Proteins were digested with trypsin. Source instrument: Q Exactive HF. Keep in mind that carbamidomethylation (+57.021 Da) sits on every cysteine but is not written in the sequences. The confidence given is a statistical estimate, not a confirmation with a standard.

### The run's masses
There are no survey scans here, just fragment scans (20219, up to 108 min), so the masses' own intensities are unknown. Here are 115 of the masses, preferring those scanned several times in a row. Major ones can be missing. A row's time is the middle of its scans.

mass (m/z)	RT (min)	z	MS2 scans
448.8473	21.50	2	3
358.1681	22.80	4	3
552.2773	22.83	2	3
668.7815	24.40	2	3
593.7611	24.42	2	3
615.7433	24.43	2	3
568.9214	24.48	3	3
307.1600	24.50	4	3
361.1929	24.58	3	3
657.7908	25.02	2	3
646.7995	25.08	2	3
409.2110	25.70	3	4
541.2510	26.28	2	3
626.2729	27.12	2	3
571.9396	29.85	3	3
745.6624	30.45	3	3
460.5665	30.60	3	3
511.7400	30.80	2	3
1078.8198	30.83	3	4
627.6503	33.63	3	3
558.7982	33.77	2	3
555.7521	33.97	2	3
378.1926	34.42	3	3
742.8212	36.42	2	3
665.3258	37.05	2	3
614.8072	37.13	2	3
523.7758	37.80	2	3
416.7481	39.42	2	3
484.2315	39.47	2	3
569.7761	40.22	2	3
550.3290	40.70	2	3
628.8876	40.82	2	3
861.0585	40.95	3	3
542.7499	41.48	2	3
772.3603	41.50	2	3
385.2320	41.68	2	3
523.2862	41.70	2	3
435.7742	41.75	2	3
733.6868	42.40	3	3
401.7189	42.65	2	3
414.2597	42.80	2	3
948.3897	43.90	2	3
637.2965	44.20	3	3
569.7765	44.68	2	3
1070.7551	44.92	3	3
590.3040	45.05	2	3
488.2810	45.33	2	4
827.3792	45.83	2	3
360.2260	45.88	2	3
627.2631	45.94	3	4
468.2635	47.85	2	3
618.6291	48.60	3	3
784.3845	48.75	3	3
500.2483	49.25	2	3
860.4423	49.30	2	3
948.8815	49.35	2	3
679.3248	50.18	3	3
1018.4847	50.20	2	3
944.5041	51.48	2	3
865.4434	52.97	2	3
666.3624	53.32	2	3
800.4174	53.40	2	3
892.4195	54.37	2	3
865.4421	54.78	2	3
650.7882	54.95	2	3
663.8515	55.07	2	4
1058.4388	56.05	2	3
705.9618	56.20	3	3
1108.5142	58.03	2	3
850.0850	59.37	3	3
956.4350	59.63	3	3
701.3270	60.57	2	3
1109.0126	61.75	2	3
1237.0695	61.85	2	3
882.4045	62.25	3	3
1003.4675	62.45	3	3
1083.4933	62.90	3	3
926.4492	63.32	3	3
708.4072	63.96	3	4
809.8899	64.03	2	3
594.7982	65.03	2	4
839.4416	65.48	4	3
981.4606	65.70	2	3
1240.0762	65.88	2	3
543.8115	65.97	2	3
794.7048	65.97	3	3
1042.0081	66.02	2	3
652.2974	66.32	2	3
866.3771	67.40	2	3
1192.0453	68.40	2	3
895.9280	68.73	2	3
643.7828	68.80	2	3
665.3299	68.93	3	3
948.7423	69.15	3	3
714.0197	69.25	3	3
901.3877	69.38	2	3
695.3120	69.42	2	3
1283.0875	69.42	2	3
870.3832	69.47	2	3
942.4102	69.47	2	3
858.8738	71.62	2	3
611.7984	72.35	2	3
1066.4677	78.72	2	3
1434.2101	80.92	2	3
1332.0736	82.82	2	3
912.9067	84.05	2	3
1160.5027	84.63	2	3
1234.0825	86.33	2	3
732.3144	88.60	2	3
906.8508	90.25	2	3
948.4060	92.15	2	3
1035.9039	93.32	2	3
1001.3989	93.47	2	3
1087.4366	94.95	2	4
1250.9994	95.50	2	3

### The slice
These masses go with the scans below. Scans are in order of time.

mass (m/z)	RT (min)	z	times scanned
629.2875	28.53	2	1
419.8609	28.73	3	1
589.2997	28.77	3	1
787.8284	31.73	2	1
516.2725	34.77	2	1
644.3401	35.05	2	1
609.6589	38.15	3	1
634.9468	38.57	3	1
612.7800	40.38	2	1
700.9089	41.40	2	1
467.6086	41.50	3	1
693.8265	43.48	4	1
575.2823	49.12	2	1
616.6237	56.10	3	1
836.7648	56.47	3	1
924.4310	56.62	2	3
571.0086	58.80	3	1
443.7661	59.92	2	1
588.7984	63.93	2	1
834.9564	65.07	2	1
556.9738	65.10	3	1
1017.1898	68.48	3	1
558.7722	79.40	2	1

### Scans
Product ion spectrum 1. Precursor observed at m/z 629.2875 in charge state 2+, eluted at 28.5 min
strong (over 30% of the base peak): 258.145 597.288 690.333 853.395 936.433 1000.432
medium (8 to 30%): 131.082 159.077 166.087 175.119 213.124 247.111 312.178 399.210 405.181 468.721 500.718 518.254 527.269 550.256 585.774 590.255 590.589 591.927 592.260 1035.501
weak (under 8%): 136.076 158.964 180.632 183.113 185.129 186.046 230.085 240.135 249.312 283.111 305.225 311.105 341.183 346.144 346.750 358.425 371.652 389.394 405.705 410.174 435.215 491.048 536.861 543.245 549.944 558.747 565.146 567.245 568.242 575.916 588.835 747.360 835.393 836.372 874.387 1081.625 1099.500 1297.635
Annotation: y1 +R = 175.119, y2 +H = 312.178, y3 +S = 399.210, y4 +Q = 527.269, y5 +Y = 690.333, y6 +Y = 853.395, y7 +M[+15.9949] = 1000.432, y7++ = 500.718, y8 +V = 1099.500, y8++ = 550.256, y9++ +A = 585.774, b2 +SA = 159.077, b3 +V = 258.145, b4 +M[+15.9949] = 405.181, b5 +Y = 568.242, y6-H2O = 835.393, y6-NH3 = 836.372, y7-CH4SO = 936.433, y7-CH4SO++ = 468.721, y8-CH4SO = 1035.501, y8-CH4SO++ = 518.254, b3-H2O = 240.135, b4-CH4SO = 341.183, a2 = 131.082, prec-CH4SO++ = 597.288, int VM[+15.9949] = 247.111, int M[+15.9949]Y-CO = 283.111, int M[+15.9949]Y = 311.105, int VM[+15.9949]Y = 410.174, imm. Y = 136.076
Call: SAVM[+15.9949]YYQSHR
Conf.: near certain

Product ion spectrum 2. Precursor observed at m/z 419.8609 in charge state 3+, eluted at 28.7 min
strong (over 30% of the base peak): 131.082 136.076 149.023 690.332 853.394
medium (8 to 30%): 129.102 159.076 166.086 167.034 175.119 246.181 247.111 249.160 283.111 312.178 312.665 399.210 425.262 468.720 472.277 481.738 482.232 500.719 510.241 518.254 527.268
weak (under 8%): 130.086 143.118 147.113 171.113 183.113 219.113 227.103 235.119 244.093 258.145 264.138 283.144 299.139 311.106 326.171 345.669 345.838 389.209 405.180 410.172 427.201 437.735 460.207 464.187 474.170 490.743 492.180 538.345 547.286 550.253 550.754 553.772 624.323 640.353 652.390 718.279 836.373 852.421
Same neutral mass as scan 1, in a different charge state and at about the same time. The peaks in common include that scan's y1, y2, y3, y4, y5, y6, y7++ and y8++.
Annotation: y1 +R = 175.119, y2 +H = 312.178, y3 +S = 399.210, y4 +Q = 527.268, y4++ = 264.138, y5 +Y = 690.332, y5++ = 345.669, y6 +Y = 853.394, y6++ = 427.201, y7++ +M[+15.9949] = 500.719, y8++ +V = 550.253, b2 +SA = 159.076, b3 +V = 258.145, b4 +M[+15.9949] = 405.180, y4-NH3 = 510.241, y6-NH3 = 836.373, y7-CH4SO++ = 468.720, y8-CH4SO++ = 518.254, a2 = 131.082, int AV-CO = 143.118, int AV = 171.113, int VM[+15.9949] = 247.111, int M[+15.9949]Y-CO = 283.111, int M[+15.9949]Y = 311.106, int VM[+15.9949]Y = 410.172, int M[+15.9949]YY = 474.170, imm. Y = 136.076, y8++ iso1 = 550.754
Call: SAVM[+15.9949]YYQSHR
Conf.: near certain

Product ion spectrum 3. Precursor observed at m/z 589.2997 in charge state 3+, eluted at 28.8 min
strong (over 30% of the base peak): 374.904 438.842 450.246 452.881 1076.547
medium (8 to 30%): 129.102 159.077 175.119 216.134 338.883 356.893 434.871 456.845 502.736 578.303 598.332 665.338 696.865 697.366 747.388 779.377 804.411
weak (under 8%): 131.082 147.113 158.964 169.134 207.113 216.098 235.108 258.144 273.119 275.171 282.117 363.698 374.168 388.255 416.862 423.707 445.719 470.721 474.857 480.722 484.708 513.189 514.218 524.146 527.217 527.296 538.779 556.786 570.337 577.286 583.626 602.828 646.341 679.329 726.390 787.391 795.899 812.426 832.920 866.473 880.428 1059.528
Annotation: y1 +R = 175.119, y4 +GAF = 450.246, y5 +Q = 578.303, y6 +S = 665.338, y7 +N = 779.377, y8 +T = 880.428, y10 +PV = 1076.547, y10++ = 538.779, y11++ +K = 602.828, y12++ +S = 646.341, y13++ +T = 696.865, y14++ +T = 747.388, y15++ +N = 804.411, y16++ +G = 832.920, b2 +TG = 159.077, b3 +N = 273.119, b4 +T = 374.168, b8 = 787.391, y10-NH3 = 1059.528, y15-NH3++ = 795.899, a2 = 131.082, prec-NH3+++ = 583.626, y13++ iso1 = 697.366
Call: TGNTTSKPVTNSQGAFR
Conf.: near certain

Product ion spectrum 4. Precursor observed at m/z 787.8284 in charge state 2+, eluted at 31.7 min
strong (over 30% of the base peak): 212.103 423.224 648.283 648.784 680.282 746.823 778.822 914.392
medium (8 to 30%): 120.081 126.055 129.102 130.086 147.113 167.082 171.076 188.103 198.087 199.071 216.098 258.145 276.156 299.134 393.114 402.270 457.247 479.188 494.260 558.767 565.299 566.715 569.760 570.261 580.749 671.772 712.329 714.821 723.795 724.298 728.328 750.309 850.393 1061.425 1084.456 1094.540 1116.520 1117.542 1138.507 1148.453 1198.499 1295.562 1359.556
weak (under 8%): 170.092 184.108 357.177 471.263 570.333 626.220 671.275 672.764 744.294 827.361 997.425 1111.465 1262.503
Annotation: y1 +K = 147.113, y2 +E = 276.156, y3 +F = 423.224, y4 +A = 494.260, y5 +A = 565.299, y6 +M[+15.9949] = 712.329, y7 +D = 827.361, y8 +S = 914.392, y9 +M[+15.9949] = 1061.425, y10 +S = 1148.453, y11 +N = 1262.503, y12 +P = 1359.556, y12++ = 680.282, y13++ +S = 723.795, b2 +QS = 216.098, y1-H2O = 129.102, y1-NH3 = 130.086, y2-H2O = 258.145, y8-CH4SO = 850.393, y9-CH4SO = 997.425, y10-CH4SO = 1084.456, y11-CH4SO = 1198.499, y12-CH4SO = 1295.562, y12-CH4SO++ = 648.283, y12-H2O++ = 671.275, y12-NH3++ = 671.772, b2-H2O = 198.087, b2-NH3 = 199.071, a2 = 188.103, prec-H2O++ = 778.822, int PN-CO = 184.108, int PN = 212.103, int SPN = 299.134, imm. F = 120.081, y12-CH4SO++ iso1 = 648.784, y13++ iso1 = 724.298
Call: QSPNSM[+15.9949]SDM[+15.9949]AAFEK
Conf.: near certain

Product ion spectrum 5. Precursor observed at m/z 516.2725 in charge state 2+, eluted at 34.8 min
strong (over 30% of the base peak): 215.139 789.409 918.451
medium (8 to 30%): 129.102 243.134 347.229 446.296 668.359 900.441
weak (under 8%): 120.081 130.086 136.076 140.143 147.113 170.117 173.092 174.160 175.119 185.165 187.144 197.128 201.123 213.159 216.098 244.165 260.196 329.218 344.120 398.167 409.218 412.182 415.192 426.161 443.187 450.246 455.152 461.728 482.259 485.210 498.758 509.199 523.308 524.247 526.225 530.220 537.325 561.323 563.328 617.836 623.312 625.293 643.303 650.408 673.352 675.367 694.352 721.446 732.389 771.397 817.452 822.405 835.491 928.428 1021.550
Annotation: y1 +K = 147.113, y2 +L = 260.196, y3 +S = 347.229, y4 +V = 446.296, y5 +D = 561.323, y6 +N = 675.367, y7 +G = 732.389, y8 +G = 789.409, y9 +E = 918.451, b2 +LE = 243.134, y1-H2O = 129.102, y1-NH3 = 130.086, y3-H2O = 329.218, y8-H2O = 771.397, y9-H2O = 900.441, a2 = 215.139, int SL = 201.123, int GGND = 344.120
Call: LEGGNDVSLK
Conf.: near certain
Another precursor seems to contribute: VLTGGVDANALHRPK (3+), giving b2 = 213.159, y2 = 244.165, y4 = 537.325, y5 = 650.408, y6 = 721.446, y7 = 835.491, y9 = 1021.550

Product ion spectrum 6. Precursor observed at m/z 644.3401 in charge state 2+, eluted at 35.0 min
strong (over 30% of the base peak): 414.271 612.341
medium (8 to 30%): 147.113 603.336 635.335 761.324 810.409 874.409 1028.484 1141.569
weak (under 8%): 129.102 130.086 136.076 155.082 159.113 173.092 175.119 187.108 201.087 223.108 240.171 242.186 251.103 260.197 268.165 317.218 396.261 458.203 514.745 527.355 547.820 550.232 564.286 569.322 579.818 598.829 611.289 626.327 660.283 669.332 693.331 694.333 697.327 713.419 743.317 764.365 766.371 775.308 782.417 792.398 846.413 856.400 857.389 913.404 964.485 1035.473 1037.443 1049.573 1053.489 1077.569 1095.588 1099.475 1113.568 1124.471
Annotation: y1 +K = 147.113, y2 +L = 260.197, y3 +G = 317.218, y4 +P = 414.271, y5 +I = 527.355, y7 +GE = 713.419, y11++ = 579.818, b2 +EA = 201.087, b7 = 761.324, b8 +I = 874.409, b10 +PG = 1028.484, b10++ = 514.745, b11 +L = 1141.569, y1-H2O = 129.102, y1-NH3 = 130.086, y2-H2O = 242.186, y4-H2O = 396.261, y11-CH4SO++ = 547.820, b7-CH4SO = 697.327, b7-H2O = 743.317, b8-CH4SO = 810.409, b8-H2O = 856.400, b8-NH3 = 857.389, b10-CH4SO = 964.485, b11-CH4SO = 1077.569, a2 = 173.092, a8 = 846.413, a11 = 1113.568, prec-CH4SO++ = 612.341, prec-H2O++ = 635.335, int IPG = 268.165
Call: EAAM[+15.9949]RGEIPGLK
Conf.: near certain

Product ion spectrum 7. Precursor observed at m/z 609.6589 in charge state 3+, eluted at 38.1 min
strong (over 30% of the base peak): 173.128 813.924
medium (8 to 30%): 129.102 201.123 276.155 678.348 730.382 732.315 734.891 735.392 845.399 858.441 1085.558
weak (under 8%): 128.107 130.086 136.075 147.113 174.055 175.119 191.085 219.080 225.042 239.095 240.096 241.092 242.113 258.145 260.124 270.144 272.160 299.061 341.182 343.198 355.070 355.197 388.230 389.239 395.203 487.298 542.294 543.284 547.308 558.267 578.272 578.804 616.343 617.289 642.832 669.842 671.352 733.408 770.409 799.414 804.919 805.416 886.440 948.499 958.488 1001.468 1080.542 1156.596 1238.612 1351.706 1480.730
Annotation: y1 +K = 147.113, y2 +E = 276.155, y3 +I = 389.239, y5 +SA = 547.308, y7 +SV = 733.408, y9 +NT = 948.499, y10 +H = 1085.558, y10++ = 543.284, y11 +A = 1156.596, y11++ = 578.804, y12++ +Q = 642.832, y13++ +A = 678.348, y14++ +I = 734.891, y15++ +A = 770.409, y16++ +S = 813.924, b2 +TV = 201.123, y1-H2O = 129.102, y1-NH3 = 130.086, y2-H2O = 258.145, y13-NH3++ = 669.842, y16-H2O++ = 804.919, y16-NH3++ = 805.416, b3-H2O = 270.144, b4-H2O = 341.182, a2 = 173.128, int SAI = 272.160, int SAIA = 343.198, y14++ iso1 = 735.392
Call: TVSAIAQAHNTSVSAIEK
Conf.: near certain

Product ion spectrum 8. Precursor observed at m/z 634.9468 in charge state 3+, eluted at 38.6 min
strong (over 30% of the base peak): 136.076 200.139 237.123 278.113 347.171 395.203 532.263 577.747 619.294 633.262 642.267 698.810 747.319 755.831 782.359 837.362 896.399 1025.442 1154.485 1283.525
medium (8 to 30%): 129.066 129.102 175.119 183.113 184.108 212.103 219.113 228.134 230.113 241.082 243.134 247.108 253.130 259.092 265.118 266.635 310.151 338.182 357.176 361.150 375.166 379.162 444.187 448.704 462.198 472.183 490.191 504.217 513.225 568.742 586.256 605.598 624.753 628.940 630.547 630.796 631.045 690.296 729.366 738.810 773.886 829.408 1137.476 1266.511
Annotation: y1 +R = 175.119, y2 +Y = 338.182, y3 +G = 395.203, y4 +H = 532.263, y4++ = 266.635, y5 +S = 619.294, y5++ = 310.151, y6 +Y = 782.359, y7 +N = 896.399, y7++ = 448.704, y8 +E = 1025.442, y8++ = 513.225, y9 +E = 1154.485, y9++ = 577.747, y10 +E = 1283.525, y10++ = 642.267, y11++ +L = 698.810, y12++ +N = 755.831, y13++ +Y = 837.362, b2 +AG = 129.066, b3 +T = 230.113, y8-H2O++ = 504.217, y9-H2O++ = 568.742, y10-H2O++ = 633.262, y11-NH3++ = 690.296, y12-NH3++ = 747.319, b3-H2O = 212.103, b4-H2O = 375.166, b5-NH3 = 490.191, prec-H2O+++ = 628.940, int NL-CO = 200.139, int NL = 228.134, int TY-CO = 237.123, int EE-H2O = 241.082, int LE = 243.134, int TY-H2O = 247.108, int EE = 259.092, int TY = 265.118, int YN = 278.113, int NLE = 357.176, int TYN-H2O = 361.150, int TYN = 379.162, imm. Y = 136.076
Call: AGTYNLEEENYSHGYR
Conf.: near certain

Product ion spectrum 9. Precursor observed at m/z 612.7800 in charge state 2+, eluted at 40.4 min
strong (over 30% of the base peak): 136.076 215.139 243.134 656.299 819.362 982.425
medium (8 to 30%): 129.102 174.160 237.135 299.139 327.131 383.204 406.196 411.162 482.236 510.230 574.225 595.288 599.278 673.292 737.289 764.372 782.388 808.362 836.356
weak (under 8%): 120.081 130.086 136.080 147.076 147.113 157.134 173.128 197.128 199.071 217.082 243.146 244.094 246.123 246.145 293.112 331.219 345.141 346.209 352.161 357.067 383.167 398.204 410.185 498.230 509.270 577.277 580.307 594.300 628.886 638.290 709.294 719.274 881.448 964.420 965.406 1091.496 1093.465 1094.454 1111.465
Annotation: y1 +Q = 147.076, y2 +V = 246.145, y3 +H = 383.204, y4 +D = 498.230, y5 +T = 599.278, y6 +G = 656.299, y7 +Y = 819.362, y7++ = 410.185, y8 +Y = 982.425, y9 +E = 1111.465, b2 +LE = 243.134, b3 +Y = 406.196, y6-H2O = 638.290, y8-H2O = 964.420, y8-NH3 = 965.406, y9-H2O = 1093.465, a2 = 215.139, int TD-H2O = 199.071, int TD = 217.082, int HV = 237.135, int EY = 293.112, int YY-CO = 299.139, int YY = 327.131, int DHV = 352.161, int GTDH = 411.162, imm. Y = 136.076
Call: LEYYGTDHVQ
Conf.: near certain

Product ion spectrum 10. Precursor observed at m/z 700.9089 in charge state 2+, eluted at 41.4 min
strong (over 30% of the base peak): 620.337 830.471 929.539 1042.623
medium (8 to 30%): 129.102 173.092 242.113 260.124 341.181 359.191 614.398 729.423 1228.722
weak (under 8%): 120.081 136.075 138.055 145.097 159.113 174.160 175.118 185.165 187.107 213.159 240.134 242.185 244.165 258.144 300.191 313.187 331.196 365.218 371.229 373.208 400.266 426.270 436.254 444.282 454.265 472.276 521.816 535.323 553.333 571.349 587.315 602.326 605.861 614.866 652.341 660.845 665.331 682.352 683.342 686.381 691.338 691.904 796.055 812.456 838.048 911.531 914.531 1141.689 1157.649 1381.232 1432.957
Annotation: y2 +PK = 244.165, y3 +R = 400.266, y5 +TI = 614.398, y6 +D = 729.423, y6++ = 365.218, y7 +T = 830.471, y8 +V = 929.539, y9 +L = 1042.623, y9++ = 521.816, y10 +V = 1141.689, y11 +S = 1228.722, y11++ = 614.866, b2 +TA = 173.092, b3 +S = 260.124, b4 +V = 359.191, b5 +L = 472.276, b6 +V = 571.349, b11 = 1157.649, y1-H2O = 129.102, y7-H2O = 812.456, y8-H2O = 911.531, y11-H2O++ = 605.861, b3-H2O = 242.113, b4-H2O = 341.181, b5-H2O = 454.265, b6-H2O = 553.333, a2 = 145.097, a4 = 331.196, a5 = 444.282, prec-H2O++ = 691.904, int SV-CO = 159.113, int VL-CO = 185.165, int SV = 187.107, int VL = 213.159, int ASV-H2O = 240.134, int ASV = 258.144, int SVL = 300.191, int ASVL = 371.229
Call: TASVLVTDTIRPK
Conf.: near certain

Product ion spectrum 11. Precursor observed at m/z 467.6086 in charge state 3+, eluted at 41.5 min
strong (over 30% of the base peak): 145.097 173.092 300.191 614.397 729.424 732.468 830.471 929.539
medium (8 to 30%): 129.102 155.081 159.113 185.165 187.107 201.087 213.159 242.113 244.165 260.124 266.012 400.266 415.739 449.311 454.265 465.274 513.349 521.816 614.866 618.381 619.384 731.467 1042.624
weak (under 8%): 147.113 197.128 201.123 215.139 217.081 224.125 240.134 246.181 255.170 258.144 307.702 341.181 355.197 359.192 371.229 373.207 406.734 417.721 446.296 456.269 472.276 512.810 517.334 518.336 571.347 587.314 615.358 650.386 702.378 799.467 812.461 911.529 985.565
The same neutral mass as scan 10, in a different charge state and at about the same time. The peaks in common include that scan's y3, y5, y6, y7, y8, y9, y9++ and y11++.
Annotation: y1 +K = 147.113, y2 +P = 244.165, y3 +R = 400.266, y4 +I = 513.349, y5 +T = 614.397, y5++ = 307.702, y6 +D = 729.424, y7 +T = 830.471, y7++ = 415.739, y8 +V = 929.539, y8++ = 465.274, y9 +L = 1042.624, y9++ = 521.816, y11++ +SV = 614.866, y12++ +A = 650.386, b2 +TA = 173.092, b3 +S = 260.124, b4 +V = 359.192, b5 +L = 472.276, b6 +V = 571.347, y1-H2O = 129.102, y7-H2O = 812.461, y7-H2O++ = 406.734, y8-H2O = 911.529, y8-H2O++ = 456.269, y9-H2O++ = 512.810, b2-H2O = 155.081, b3-H2O = 242.113, b4-H2O = 341.181, b5-H2O = 454.265, a2 = 145.097, int SV-CO = 159.113, int VL-CO = 185.165, int SV = 187.107, int TI-H2O = 197.128, int VT = 201.123, int VL = 213.159, int TI = 215.139, int TD = 217.081, int ASV-H2O = 240.134, int ASV = 258.144, int SVL = 300.191, int ASVL = 371.229
Call: TASVLVTDTIRPK
Conf.: near certain
Another precursor seems to contribute: AEITASLVK (2+), giving b2 = 201.087, y2 = 246.181, y4 = 446.296, y5 = 517.334, y6 = 618.381, y7 = 731.467

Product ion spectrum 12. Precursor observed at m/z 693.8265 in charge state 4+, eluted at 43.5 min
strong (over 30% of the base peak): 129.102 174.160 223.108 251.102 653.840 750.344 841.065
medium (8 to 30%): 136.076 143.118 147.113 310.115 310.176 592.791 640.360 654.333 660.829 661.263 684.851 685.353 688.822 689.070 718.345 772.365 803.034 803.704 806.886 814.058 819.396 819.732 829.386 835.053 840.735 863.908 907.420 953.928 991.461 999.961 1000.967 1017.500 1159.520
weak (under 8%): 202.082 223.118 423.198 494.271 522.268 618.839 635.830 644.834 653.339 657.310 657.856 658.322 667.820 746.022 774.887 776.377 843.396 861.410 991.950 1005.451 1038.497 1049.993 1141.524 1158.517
Annotation: y1 +K = 147.113, y2 +Y = 310.176, y10++ = 592.791, y11++ +E = 657.310, y13++ +DA = 750.344, y14++ +I = 806.886, y15++ +N = 863.908, y16++ +S = 907.420, y18++ +AN = 999.961, y22+++ = 803.034, y23+++ +L = 840.735, b2 +SY = 251.102, b7 = 772.365, b8 +A = 843.396, b11 +NSN = 1158.517, y1-H2O = 129.102, y13-CH4SO++ = 718.345, y14-CH4SO++ = 774.887, a2 = 223.108, prec-H2O++++ = 688.822, prec-NH3++++ = 689.070, int NS = 202.082, int GDH = 310.115, int LGDH = 423.198, imm. Y = 136.076, y23+++ iso1 = 841.065, b11 iso1 = 1159.520
Call: SYLGDHVANSNIDAEGDRTM[+15.9949]NLAYK picked at isotope +2
Conf.: near certain

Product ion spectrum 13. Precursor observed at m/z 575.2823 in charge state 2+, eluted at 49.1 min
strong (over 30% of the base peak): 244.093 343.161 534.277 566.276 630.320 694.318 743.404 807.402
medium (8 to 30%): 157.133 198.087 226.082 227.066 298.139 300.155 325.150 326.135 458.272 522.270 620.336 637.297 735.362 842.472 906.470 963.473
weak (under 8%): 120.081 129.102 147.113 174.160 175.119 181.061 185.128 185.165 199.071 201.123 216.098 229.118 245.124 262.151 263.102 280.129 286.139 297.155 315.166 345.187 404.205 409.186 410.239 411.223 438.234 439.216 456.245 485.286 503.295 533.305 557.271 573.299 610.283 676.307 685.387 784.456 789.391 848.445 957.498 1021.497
Annotation: y1 +R = 175.119, y2 +S = 262.151, y3 +M[+15.9949] = 409.186, y4 +L = 522.270, y5 +D = 637.297, y6 +G = 694.318, y7 +L = 807.402, y7++ = 404.205, y8 +V = 906.470, y9 +D = 1021.497, b2 +QD = 244.093, b3 +V = 343.161, b4 +L = 456.245, y2-NH3 = 245.124, y3-CH4SO = 345.187, y4-CH4SO = 458.272, y5-CH4SO = 573.299, y6-CH4SO = 630.320, y6-H2O = 676.307, y7-CH4SO = 743.404, y7-H2O = 789.391, y8-CH4SO = 842.472, y9-CH4SO = 957.498, b2-H2O = 226.082, b2-NH3 = 227.066, b3-H2O = 325.150, b3-NH3 = 326.135, b4-H2O = 438.234, b4-NH3 = 439.216, b6-H2O = 610.283, a2 = 216.098, a3 = 315.166, prec-H2O++ = 566.276, int DL-CO = 201.123, int DL = 229.118, int LGD = 286.139
Call: QDVLGDLM[+15.9949]SR
Conf.: near certain

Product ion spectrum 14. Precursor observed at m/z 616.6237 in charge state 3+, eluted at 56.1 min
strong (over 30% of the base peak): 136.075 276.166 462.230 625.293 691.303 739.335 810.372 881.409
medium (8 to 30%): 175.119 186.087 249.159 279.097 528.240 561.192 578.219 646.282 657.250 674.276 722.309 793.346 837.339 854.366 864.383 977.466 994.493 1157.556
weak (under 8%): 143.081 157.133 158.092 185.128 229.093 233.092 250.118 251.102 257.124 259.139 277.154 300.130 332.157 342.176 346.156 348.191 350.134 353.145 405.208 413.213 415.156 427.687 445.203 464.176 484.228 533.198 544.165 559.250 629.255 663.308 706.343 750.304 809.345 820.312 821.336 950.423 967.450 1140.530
Annotation: y1 +R = 175.119, y2 +T = 276.166, y3 +E = 405.208, y4 +G = 462.230, y5 +Y = 625.293, y6 +N = 739.335, y7 +A = 810.372, y8 +A = 881.409, y9 +L = 994.493, y10 +Y = 1157.556, b2 +YD = 279.097, b3 +A = 350.134, b4 +N = 464.176, b5 +N = 578.219, b6 +I = 691.303, b7 +Y = 854.366, b8 +L = 967.450, y1-NH3 = 158.092, y2-NH3 = 259.139, y4-NH3 = 445.203, y6-NH3 = 722.309, y7-NH3 = 793.346, y8-NH3 = 864.383, y9-NH3 = 977.466, y10-NH3 = 1140.530, b5-NH3 = 561.192, b6-NH3 = 674.276, b7-NH3 = 837.339, b8-NH3 = 950.423, a2 = 251.102, a6 = 663.308, int AA = 143.081, int LA-CO = 157.133, int LA = 185.128, int AN = 186.087, int NN = 229.093, int IY-CO = 249.159, int AAN = 257.124, int IY = 277.154, int ANN = 300.130, int NNI = 342.176, int YLA = 348.191, int ANNI = 413.213, int DANN = 415.156, imm. Y = 136.075
Call: YDANNIYLAANYGETR
Conf.: near certain

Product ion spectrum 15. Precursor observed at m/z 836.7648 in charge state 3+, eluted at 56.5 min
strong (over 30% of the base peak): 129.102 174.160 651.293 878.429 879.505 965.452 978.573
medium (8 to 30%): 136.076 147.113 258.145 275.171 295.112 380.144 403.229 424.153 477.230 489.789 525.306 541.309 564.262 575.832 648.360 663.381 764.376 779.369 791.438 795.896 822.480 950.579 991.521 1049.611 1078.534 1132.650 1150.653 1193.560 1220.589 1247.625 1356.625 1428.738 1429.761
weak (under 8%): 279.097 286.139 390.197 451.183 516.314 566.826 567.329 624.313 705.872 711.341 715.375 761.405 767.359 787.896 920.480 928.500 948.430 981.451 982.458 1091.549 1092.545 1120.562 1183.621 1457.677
Annotation: y1 +K = 147.113, y2 +Q = 275.171, y3 +D = 390.197, y4 +S = 477.230, y5 +S = 564.262, y6 +S = 651.293, y7 +I = 764.376, y8 +N = 878.429, y9 +S = 965.452, y10 +L = 1078.534, y11 +D = 1193.560, y12 +Y = 1356.625, y13 +T = 1457.677, b3 +GEV = 286.139, b5 +VR = 541.309, b8 +PAL = 822.480, b9 +G = 879.505, b10 +V = 978.573, b10++ = 489.789, b11 +A = 1049.611, b11++ = 525.306, b12 +T = 1150.653, b12++ = 575.832, b14 +YD = 1428.738, b18++ = 928.500, y1-H2O = 129.102, y9-NH3 = 948.430, b8-NH3++ = 403.229, b12-H2O = 1132.650, b12-H2O++ = 566.826, b13-H2O++ = 648.360, b14-H2O++ = 705.872, a3 = 258.145, a10 = 950.579, int YD = 279.097, int TYD = 380.144, int ATYD = 451.183, imm. Y = 136.076, b12-H2O++ iso1 = 567.329
Call: GEVVRPALGVATYDLSNISSSDQK picked at isotope +2
Conf.: near certain

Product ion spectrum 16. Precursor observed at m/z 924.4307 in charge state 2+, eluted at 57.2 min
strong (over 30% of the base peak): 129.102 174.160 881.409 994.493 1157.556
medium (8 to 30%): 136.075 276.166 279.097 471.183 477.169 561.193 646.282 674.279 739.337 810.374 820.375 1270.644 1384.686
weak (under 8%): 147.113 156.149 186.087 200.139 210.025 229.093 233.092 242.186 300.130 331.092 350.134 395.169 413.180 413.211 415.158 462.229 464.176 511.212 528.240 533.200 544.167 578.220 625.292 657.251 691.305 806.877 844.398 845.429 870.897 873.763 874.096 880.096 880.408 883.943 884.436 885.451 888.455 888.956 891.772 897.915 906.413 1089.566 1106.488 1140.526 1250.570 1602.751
The same neutral mass as scan 14, in a different charge state. Shared peaks include scan 14's y2, y4, y5, y6, y7, y8, y9 and y10.
Annotation: y2 +TR = 276.166, y4 +GE = 462.229, y5 +Y = 625.292, y6 +N = 739.337, y7 +A = 810.374, y8 +A = 881.409, y9 +L = 994.493, y10 +Y = 1157.556, y11 +I = 1270.644, y12 +N = 1384.686, b2 +YD = 279.097, b3 +A = 350.134, b4 +N = 464.176, b5 +N = 578.220, b6 +I = 691.305, y10-NH3 = 1140.526, b5-NH3 = 561.193, b6-NH3 = 674.279, int AN = 186.087, int NN = 229.093, int ANN = 300.130, int ANNI = 413.211, int DANN = 415.158, imm. Y = 136.075
Call: YDANNIYLAANYGETR
Conf.: near certain

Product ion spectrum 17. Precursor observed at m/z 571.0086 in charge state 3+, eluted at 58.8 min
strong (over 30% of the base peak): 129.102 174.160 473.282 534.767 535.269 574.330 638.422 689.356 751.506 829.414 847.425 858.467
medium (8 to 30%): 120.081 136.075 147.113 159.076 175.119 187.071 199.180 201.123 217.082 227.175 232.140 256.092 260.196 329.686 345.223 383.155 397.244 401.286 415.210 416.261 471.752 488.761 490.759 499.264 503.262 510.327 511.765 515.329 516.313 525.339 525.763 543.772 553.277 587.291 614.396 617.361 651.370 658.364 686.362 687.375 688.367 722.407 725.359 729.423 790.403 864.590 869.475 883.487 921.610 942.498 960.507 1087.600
Annotation: y1 +R = 175.119, y2 +G = 232.140, y3 +L = 345.223, y4 +A = 416.261, y5 +G = 473.282, y6 +T = 574.330, y7 +D = 689.356, y8 +T = 790.403, y9 +G = 847.425, y10 +L = 960.507, b5 = 525.339, b6 +L = 638.422, b7 +L = 751.506, b8 +L = 864.590, b9 +G = 921.610, y9-H2O = 829.414, y9-H2O++ = 415.210, y10-H2O = 942.498, y10-H2O++ = 471.752, int GT = 159.076, int IL-CO = 199.180, int SI = 201.123, int TD = 217.082, int IL = 227.175, int PVSI = 397.244, int PVSIL = 510.327
Call: KPVSILLLGTDTGALGR
Conf.: near certain

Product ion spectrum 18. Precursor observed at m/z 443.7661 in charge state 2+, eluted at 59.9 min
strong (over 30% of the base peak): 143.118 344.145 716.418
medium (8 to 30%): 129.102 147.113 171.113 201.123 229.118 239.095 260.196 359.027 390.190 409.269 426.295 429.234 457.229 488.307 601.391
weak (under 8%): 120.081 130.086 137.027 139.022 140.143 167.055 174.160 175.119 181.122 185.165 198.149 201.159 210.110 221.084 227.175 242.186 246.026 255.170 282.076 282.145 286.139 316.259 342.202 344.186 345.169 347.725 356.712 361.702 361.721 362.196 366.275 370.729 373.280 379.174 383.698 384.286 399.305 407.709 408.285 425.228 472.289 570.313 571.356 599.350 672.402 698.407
Annotation: y1 +K = 147.113, y2 +L = 260.196, y3 +I = 373.280, y4 +D = 488.307, y5 +I = 601.391, y6 +D = 716.418, b2 +GI = 171.113, b3 +D = 286.139, y1-H2O = 129.102, y1-NH3 = 130.086, y2-H2O = 242.186, y6-H2O = 698.407, a2 = 143.118, int ID-CO = 201.123, int IL = 227.175, int ID = 229.118, int IDI = 342.202, int DID = 344.145, int IDID = 457.229
Call: GIDIDILK
Conf.: near certain

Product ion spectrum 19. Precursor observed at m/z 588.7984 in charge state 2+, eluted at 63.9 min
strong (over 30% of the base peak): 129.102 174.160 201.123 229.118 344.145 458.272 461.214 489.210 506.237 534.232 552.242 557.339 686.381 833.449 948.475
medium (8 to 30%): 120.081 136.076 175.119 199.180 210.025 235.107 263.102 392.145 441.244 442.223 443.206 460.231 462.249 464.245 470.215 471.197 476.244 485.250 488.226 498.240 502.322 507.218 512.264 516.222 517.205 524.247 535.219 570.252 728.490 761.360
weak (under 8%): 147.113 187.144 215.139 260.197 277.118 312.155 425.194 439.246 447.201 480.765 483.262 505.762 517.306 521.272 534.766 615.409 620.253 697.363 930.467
Annotation: y1 +R = 175.119, y4 +PVS = 458.272, y5 +V = 557.339, y6 +E = 686.381, y7 +F = 833.449, y8 +D = 948.475, b2 +DL = 229.118, b3 +D = 344.145, b5 +FE = 620.253, y4-NH3 = 441.244, y8-H2O = 930.467, a2 = 201.123, int DFE = 392.145, imm. F = 120.081
Call: DLDFEVPVSR
Conf.: near certain

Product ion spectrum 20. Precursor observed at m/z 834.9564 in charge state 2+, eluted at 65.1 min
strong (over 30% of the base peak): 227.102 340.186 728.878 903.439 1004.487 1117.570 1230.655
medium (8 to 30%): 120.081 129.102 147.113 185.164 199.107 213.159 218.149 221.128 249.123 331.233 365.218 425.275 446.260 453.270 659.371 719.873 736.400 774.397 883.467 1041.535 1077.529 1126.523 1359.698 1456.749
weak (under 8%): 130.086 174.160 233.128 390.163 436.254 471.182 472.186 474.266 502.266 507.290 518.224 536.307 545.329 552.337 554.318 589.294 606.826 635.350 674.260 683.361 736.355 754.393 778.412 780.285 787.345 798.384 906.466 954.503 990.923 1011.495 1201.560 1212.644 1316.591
Annotation: y1 +K = 147.113, y2 +A = 218.149, y3 +L = 331.233, y4 +D = 446.260, y5 +V = 545.329, y6 +N = 659.371, y7 +D = 774.397, y8 +E = 903.439, y9 +T = 1004.487, y10 +L = 1117.570, y11 +L = 1230.655, y12 +E = 1359.698, y13 +P = 1456.749, y13++ = 728.878, y14++ +V = 778.412, b2 +LV = 213.159, b5 +PEL = 552.337, y1-H2O = 129.102, y1-NH3 = 130.086, y11-H2O = 1212.644, y11-H2O++ = 606.826, y13-H2O++ = 719.873, a2 = 185.164, int PE-CO = 199.107, int PE = 227.102, int PEL = 340.186, int PELL = 453.270, int PELLT = 554.318, int PELLTE = 683.361
Call: LVPELLTEDNVDLAK
Conf.: near certain
Another precursor seems to contribute: TFIGTPYEQM[+15.9949]DCSAFTQAAFAK (3+), giving b2 = 249.123, y3 = 365.218, y4 = 436.254, y5 = 507.290, y6 = 635.350, y7 = 736.400, y8 = 883.467, y9 = 954.503, y10 = 1041.535, y11 = 1201.560, y12 = 1316.591

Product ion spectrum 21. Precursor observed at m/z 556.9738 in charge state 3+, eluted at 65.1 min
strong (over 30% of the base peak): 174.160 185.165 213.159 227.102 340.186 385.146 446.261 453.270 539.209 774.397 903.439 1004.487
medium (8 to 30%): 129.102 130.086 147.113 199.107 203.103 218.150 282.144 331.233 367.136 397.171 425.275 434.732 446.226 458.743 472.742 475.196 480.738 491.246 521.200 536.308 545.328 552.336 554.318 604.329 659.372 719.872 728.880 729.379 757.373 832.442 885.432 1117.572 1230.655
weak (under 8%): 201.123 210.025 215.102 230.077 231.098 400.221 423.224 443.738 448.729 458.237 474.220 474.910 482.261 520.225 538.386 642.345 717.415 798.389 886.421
The same neutral mass as scan 20, in a different charge state and at about the same time. The peaks in common include that scan's y5, y6, y7, y8, y9, y10, y11 and y13++.
Annotation: y1 +K = 147.113, y2 +A = 218.150, y3 +L = 331.233, y4 +D = 446.261, y5 +V = 545.328, y6 +N = 659.372, y7 +D = 774.397, y8 +E = 903.439, y9 +T = 1004.487, y10 +L = 1117.572, y11 +L = 1230.655, y13++ +PE = 728.880, b2 +LV = 213.159, b5 +PEL = 552.336, y1-H2O = 129.102, y1-NH3 = 130.086, y2-NH3 = 201.123, y6-NH3 = 642.345, y7-NH3 = 757.373, y8-H2O = 885.432, y8-NH3 = 886.421, y13-H2O++ = 719.872, a2 = 185.165, int PE-CO = 199.107, int TE-CO = 203.103, int VD = 215.102, int PE = 227.102, int DN = 230.077, int TE = 231.098, int PEL = 340.186, int PELL = 453.270, int PELLT = 554.318, y13++ iso1 = 729.379
Call: LVPELLTEDNVDLAK
Conf.: near certain

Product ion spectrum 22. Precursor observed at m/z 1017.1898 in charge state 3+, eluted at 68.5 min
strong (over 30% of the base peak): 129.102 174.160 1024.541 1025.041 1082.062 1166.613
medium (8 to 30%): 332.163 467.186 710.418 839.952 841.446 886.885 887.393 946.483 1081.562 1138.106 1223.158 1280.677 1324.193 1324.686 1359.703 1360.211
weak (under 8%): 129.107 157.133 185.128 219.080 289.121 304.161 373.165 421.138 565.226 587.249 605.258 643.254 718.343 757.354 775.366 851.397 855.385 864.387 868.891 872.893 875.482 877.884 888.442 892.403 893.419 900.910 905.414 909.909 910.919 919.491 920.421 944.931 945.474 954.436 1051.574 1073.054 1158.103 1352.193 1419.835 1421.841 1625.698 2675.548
Annotation: y2 +ER = 304.161, y7 = 841.446, y9 +PL = 1051.574, y12 +IRV = 1419.835, y12++ = 710.418, y15++ +GSD = 839.952, y16++ +A = 875.482, y19++ +PNS = 1024.541, y20++ +N = 1081.562, y21++ +L = 1138.106, y22++ +G = 1166.613, y23++ +L = 1223.158, y24++ +D = 1280.677, y25++ +S = 1324.193, y26++ +A = 1359.703, b2 +AI = 185.128, b3 +M[+15.9949] = 332.163, b6 +ASD = 605.258, b7 +L = 718.343, b8 +G = 775.366, b9 +L = 888.442, y20-NH3++ = 1073.054, y22-NH3++ = 1158.103, b6-H2O = 587.249, b8-H2O = 757.354, a2 = 157.133, int M[+15.9949]ASD = 421.138, y19++ iso1 = 1025.041, y20++ iso1 = 1082.062, y25++ iso1 = 1324.686, y26++ iso1 = 1360.211
Call: AIM[+15.9949]ASDLGLNPNSAGSDIRVPLPPLTEER
Conf.: near certain

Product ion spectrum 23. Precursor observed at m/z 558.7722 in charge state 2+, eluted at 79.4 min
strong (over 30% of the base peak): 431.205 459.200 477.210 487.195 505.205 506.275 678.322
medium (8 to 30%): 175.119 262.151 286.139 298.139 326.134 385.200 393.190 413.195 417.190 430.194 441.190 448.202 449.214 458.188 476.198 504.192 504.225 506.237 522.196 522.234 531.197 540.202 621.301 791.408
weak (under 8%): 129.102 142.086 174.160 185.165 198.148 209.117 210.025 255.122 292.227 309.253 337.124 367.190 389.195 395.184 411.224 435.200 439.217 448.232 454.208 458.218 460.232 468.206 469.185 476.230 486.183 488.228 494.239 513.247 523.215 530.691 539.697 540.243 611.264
Annotation: y1 +R = 175.119, y2 +S = 262.151, y3 +M = 393.190, y4 +L = 506.275, y5 +D = 621.301, y6 +G = 678.322, y7 +L = 791.408, b3 +[-17.0265]-QDV = 326.134, b4 +L = 439.217, b6 +GD = 611.264, a3 = 298.139, a4 = 411.224, int LGD = 286.139
Call: [-17.0265]-QDVLGDLMSR
Conf.: near certain

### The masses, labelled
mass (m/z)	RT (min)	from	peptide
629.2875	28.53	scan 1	SAVM[+15.9949]YYQSHR
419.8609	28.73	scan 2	SAVM[+15.9949]YYQSHR
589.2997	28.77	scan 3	TGNTTSKPVTNSQGAFR
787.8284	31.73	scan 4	QSPNSM[+15.9949]SDM[+15.9949]AAFEK
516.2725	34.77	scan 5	LEGGNDVSLK
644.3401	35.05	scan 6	EAAM[+15.9949]RGEIPGLK
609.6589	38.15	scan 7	TVSAIAQAHNTSVSAIEK
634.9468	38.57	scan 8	AGTYNLEEENYSHGYR
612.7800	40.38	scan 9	LEYYGTDHVQ
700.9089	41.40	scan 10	TASVLVTDTIRPK
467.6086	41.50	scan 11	TASVLVTDTIRPK
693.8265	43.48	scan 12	SYLGDHVANSNIDAEGDRTM[+15.9949]NLAYK picked at isotope +2
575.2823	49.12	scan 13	QDVLGDLM[+15.9949]SR
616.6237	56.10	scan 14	YDANNIYLAANYGETR
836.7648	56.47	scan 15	GEVVRPALGVATYDLSNISSSDQK picked at isotope +2
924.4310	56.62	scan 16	YDANNIYLAANYGETR
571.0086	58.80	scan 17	KPVSILLLGTDTGALGR
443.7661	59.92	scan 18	GIDIDILK
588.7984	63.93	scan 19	DLDFEVPVSR
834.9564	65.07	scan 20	LVPELLTEDNVDLAK
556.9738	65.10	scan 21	LVPELLTEDNVDLAK
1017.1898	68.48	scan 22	AIM[+15.9949]ASDLGLNPNSAGSDIRVPLPPLTEER
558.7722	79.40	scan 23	[-17.0265]-QDVLGDLMSR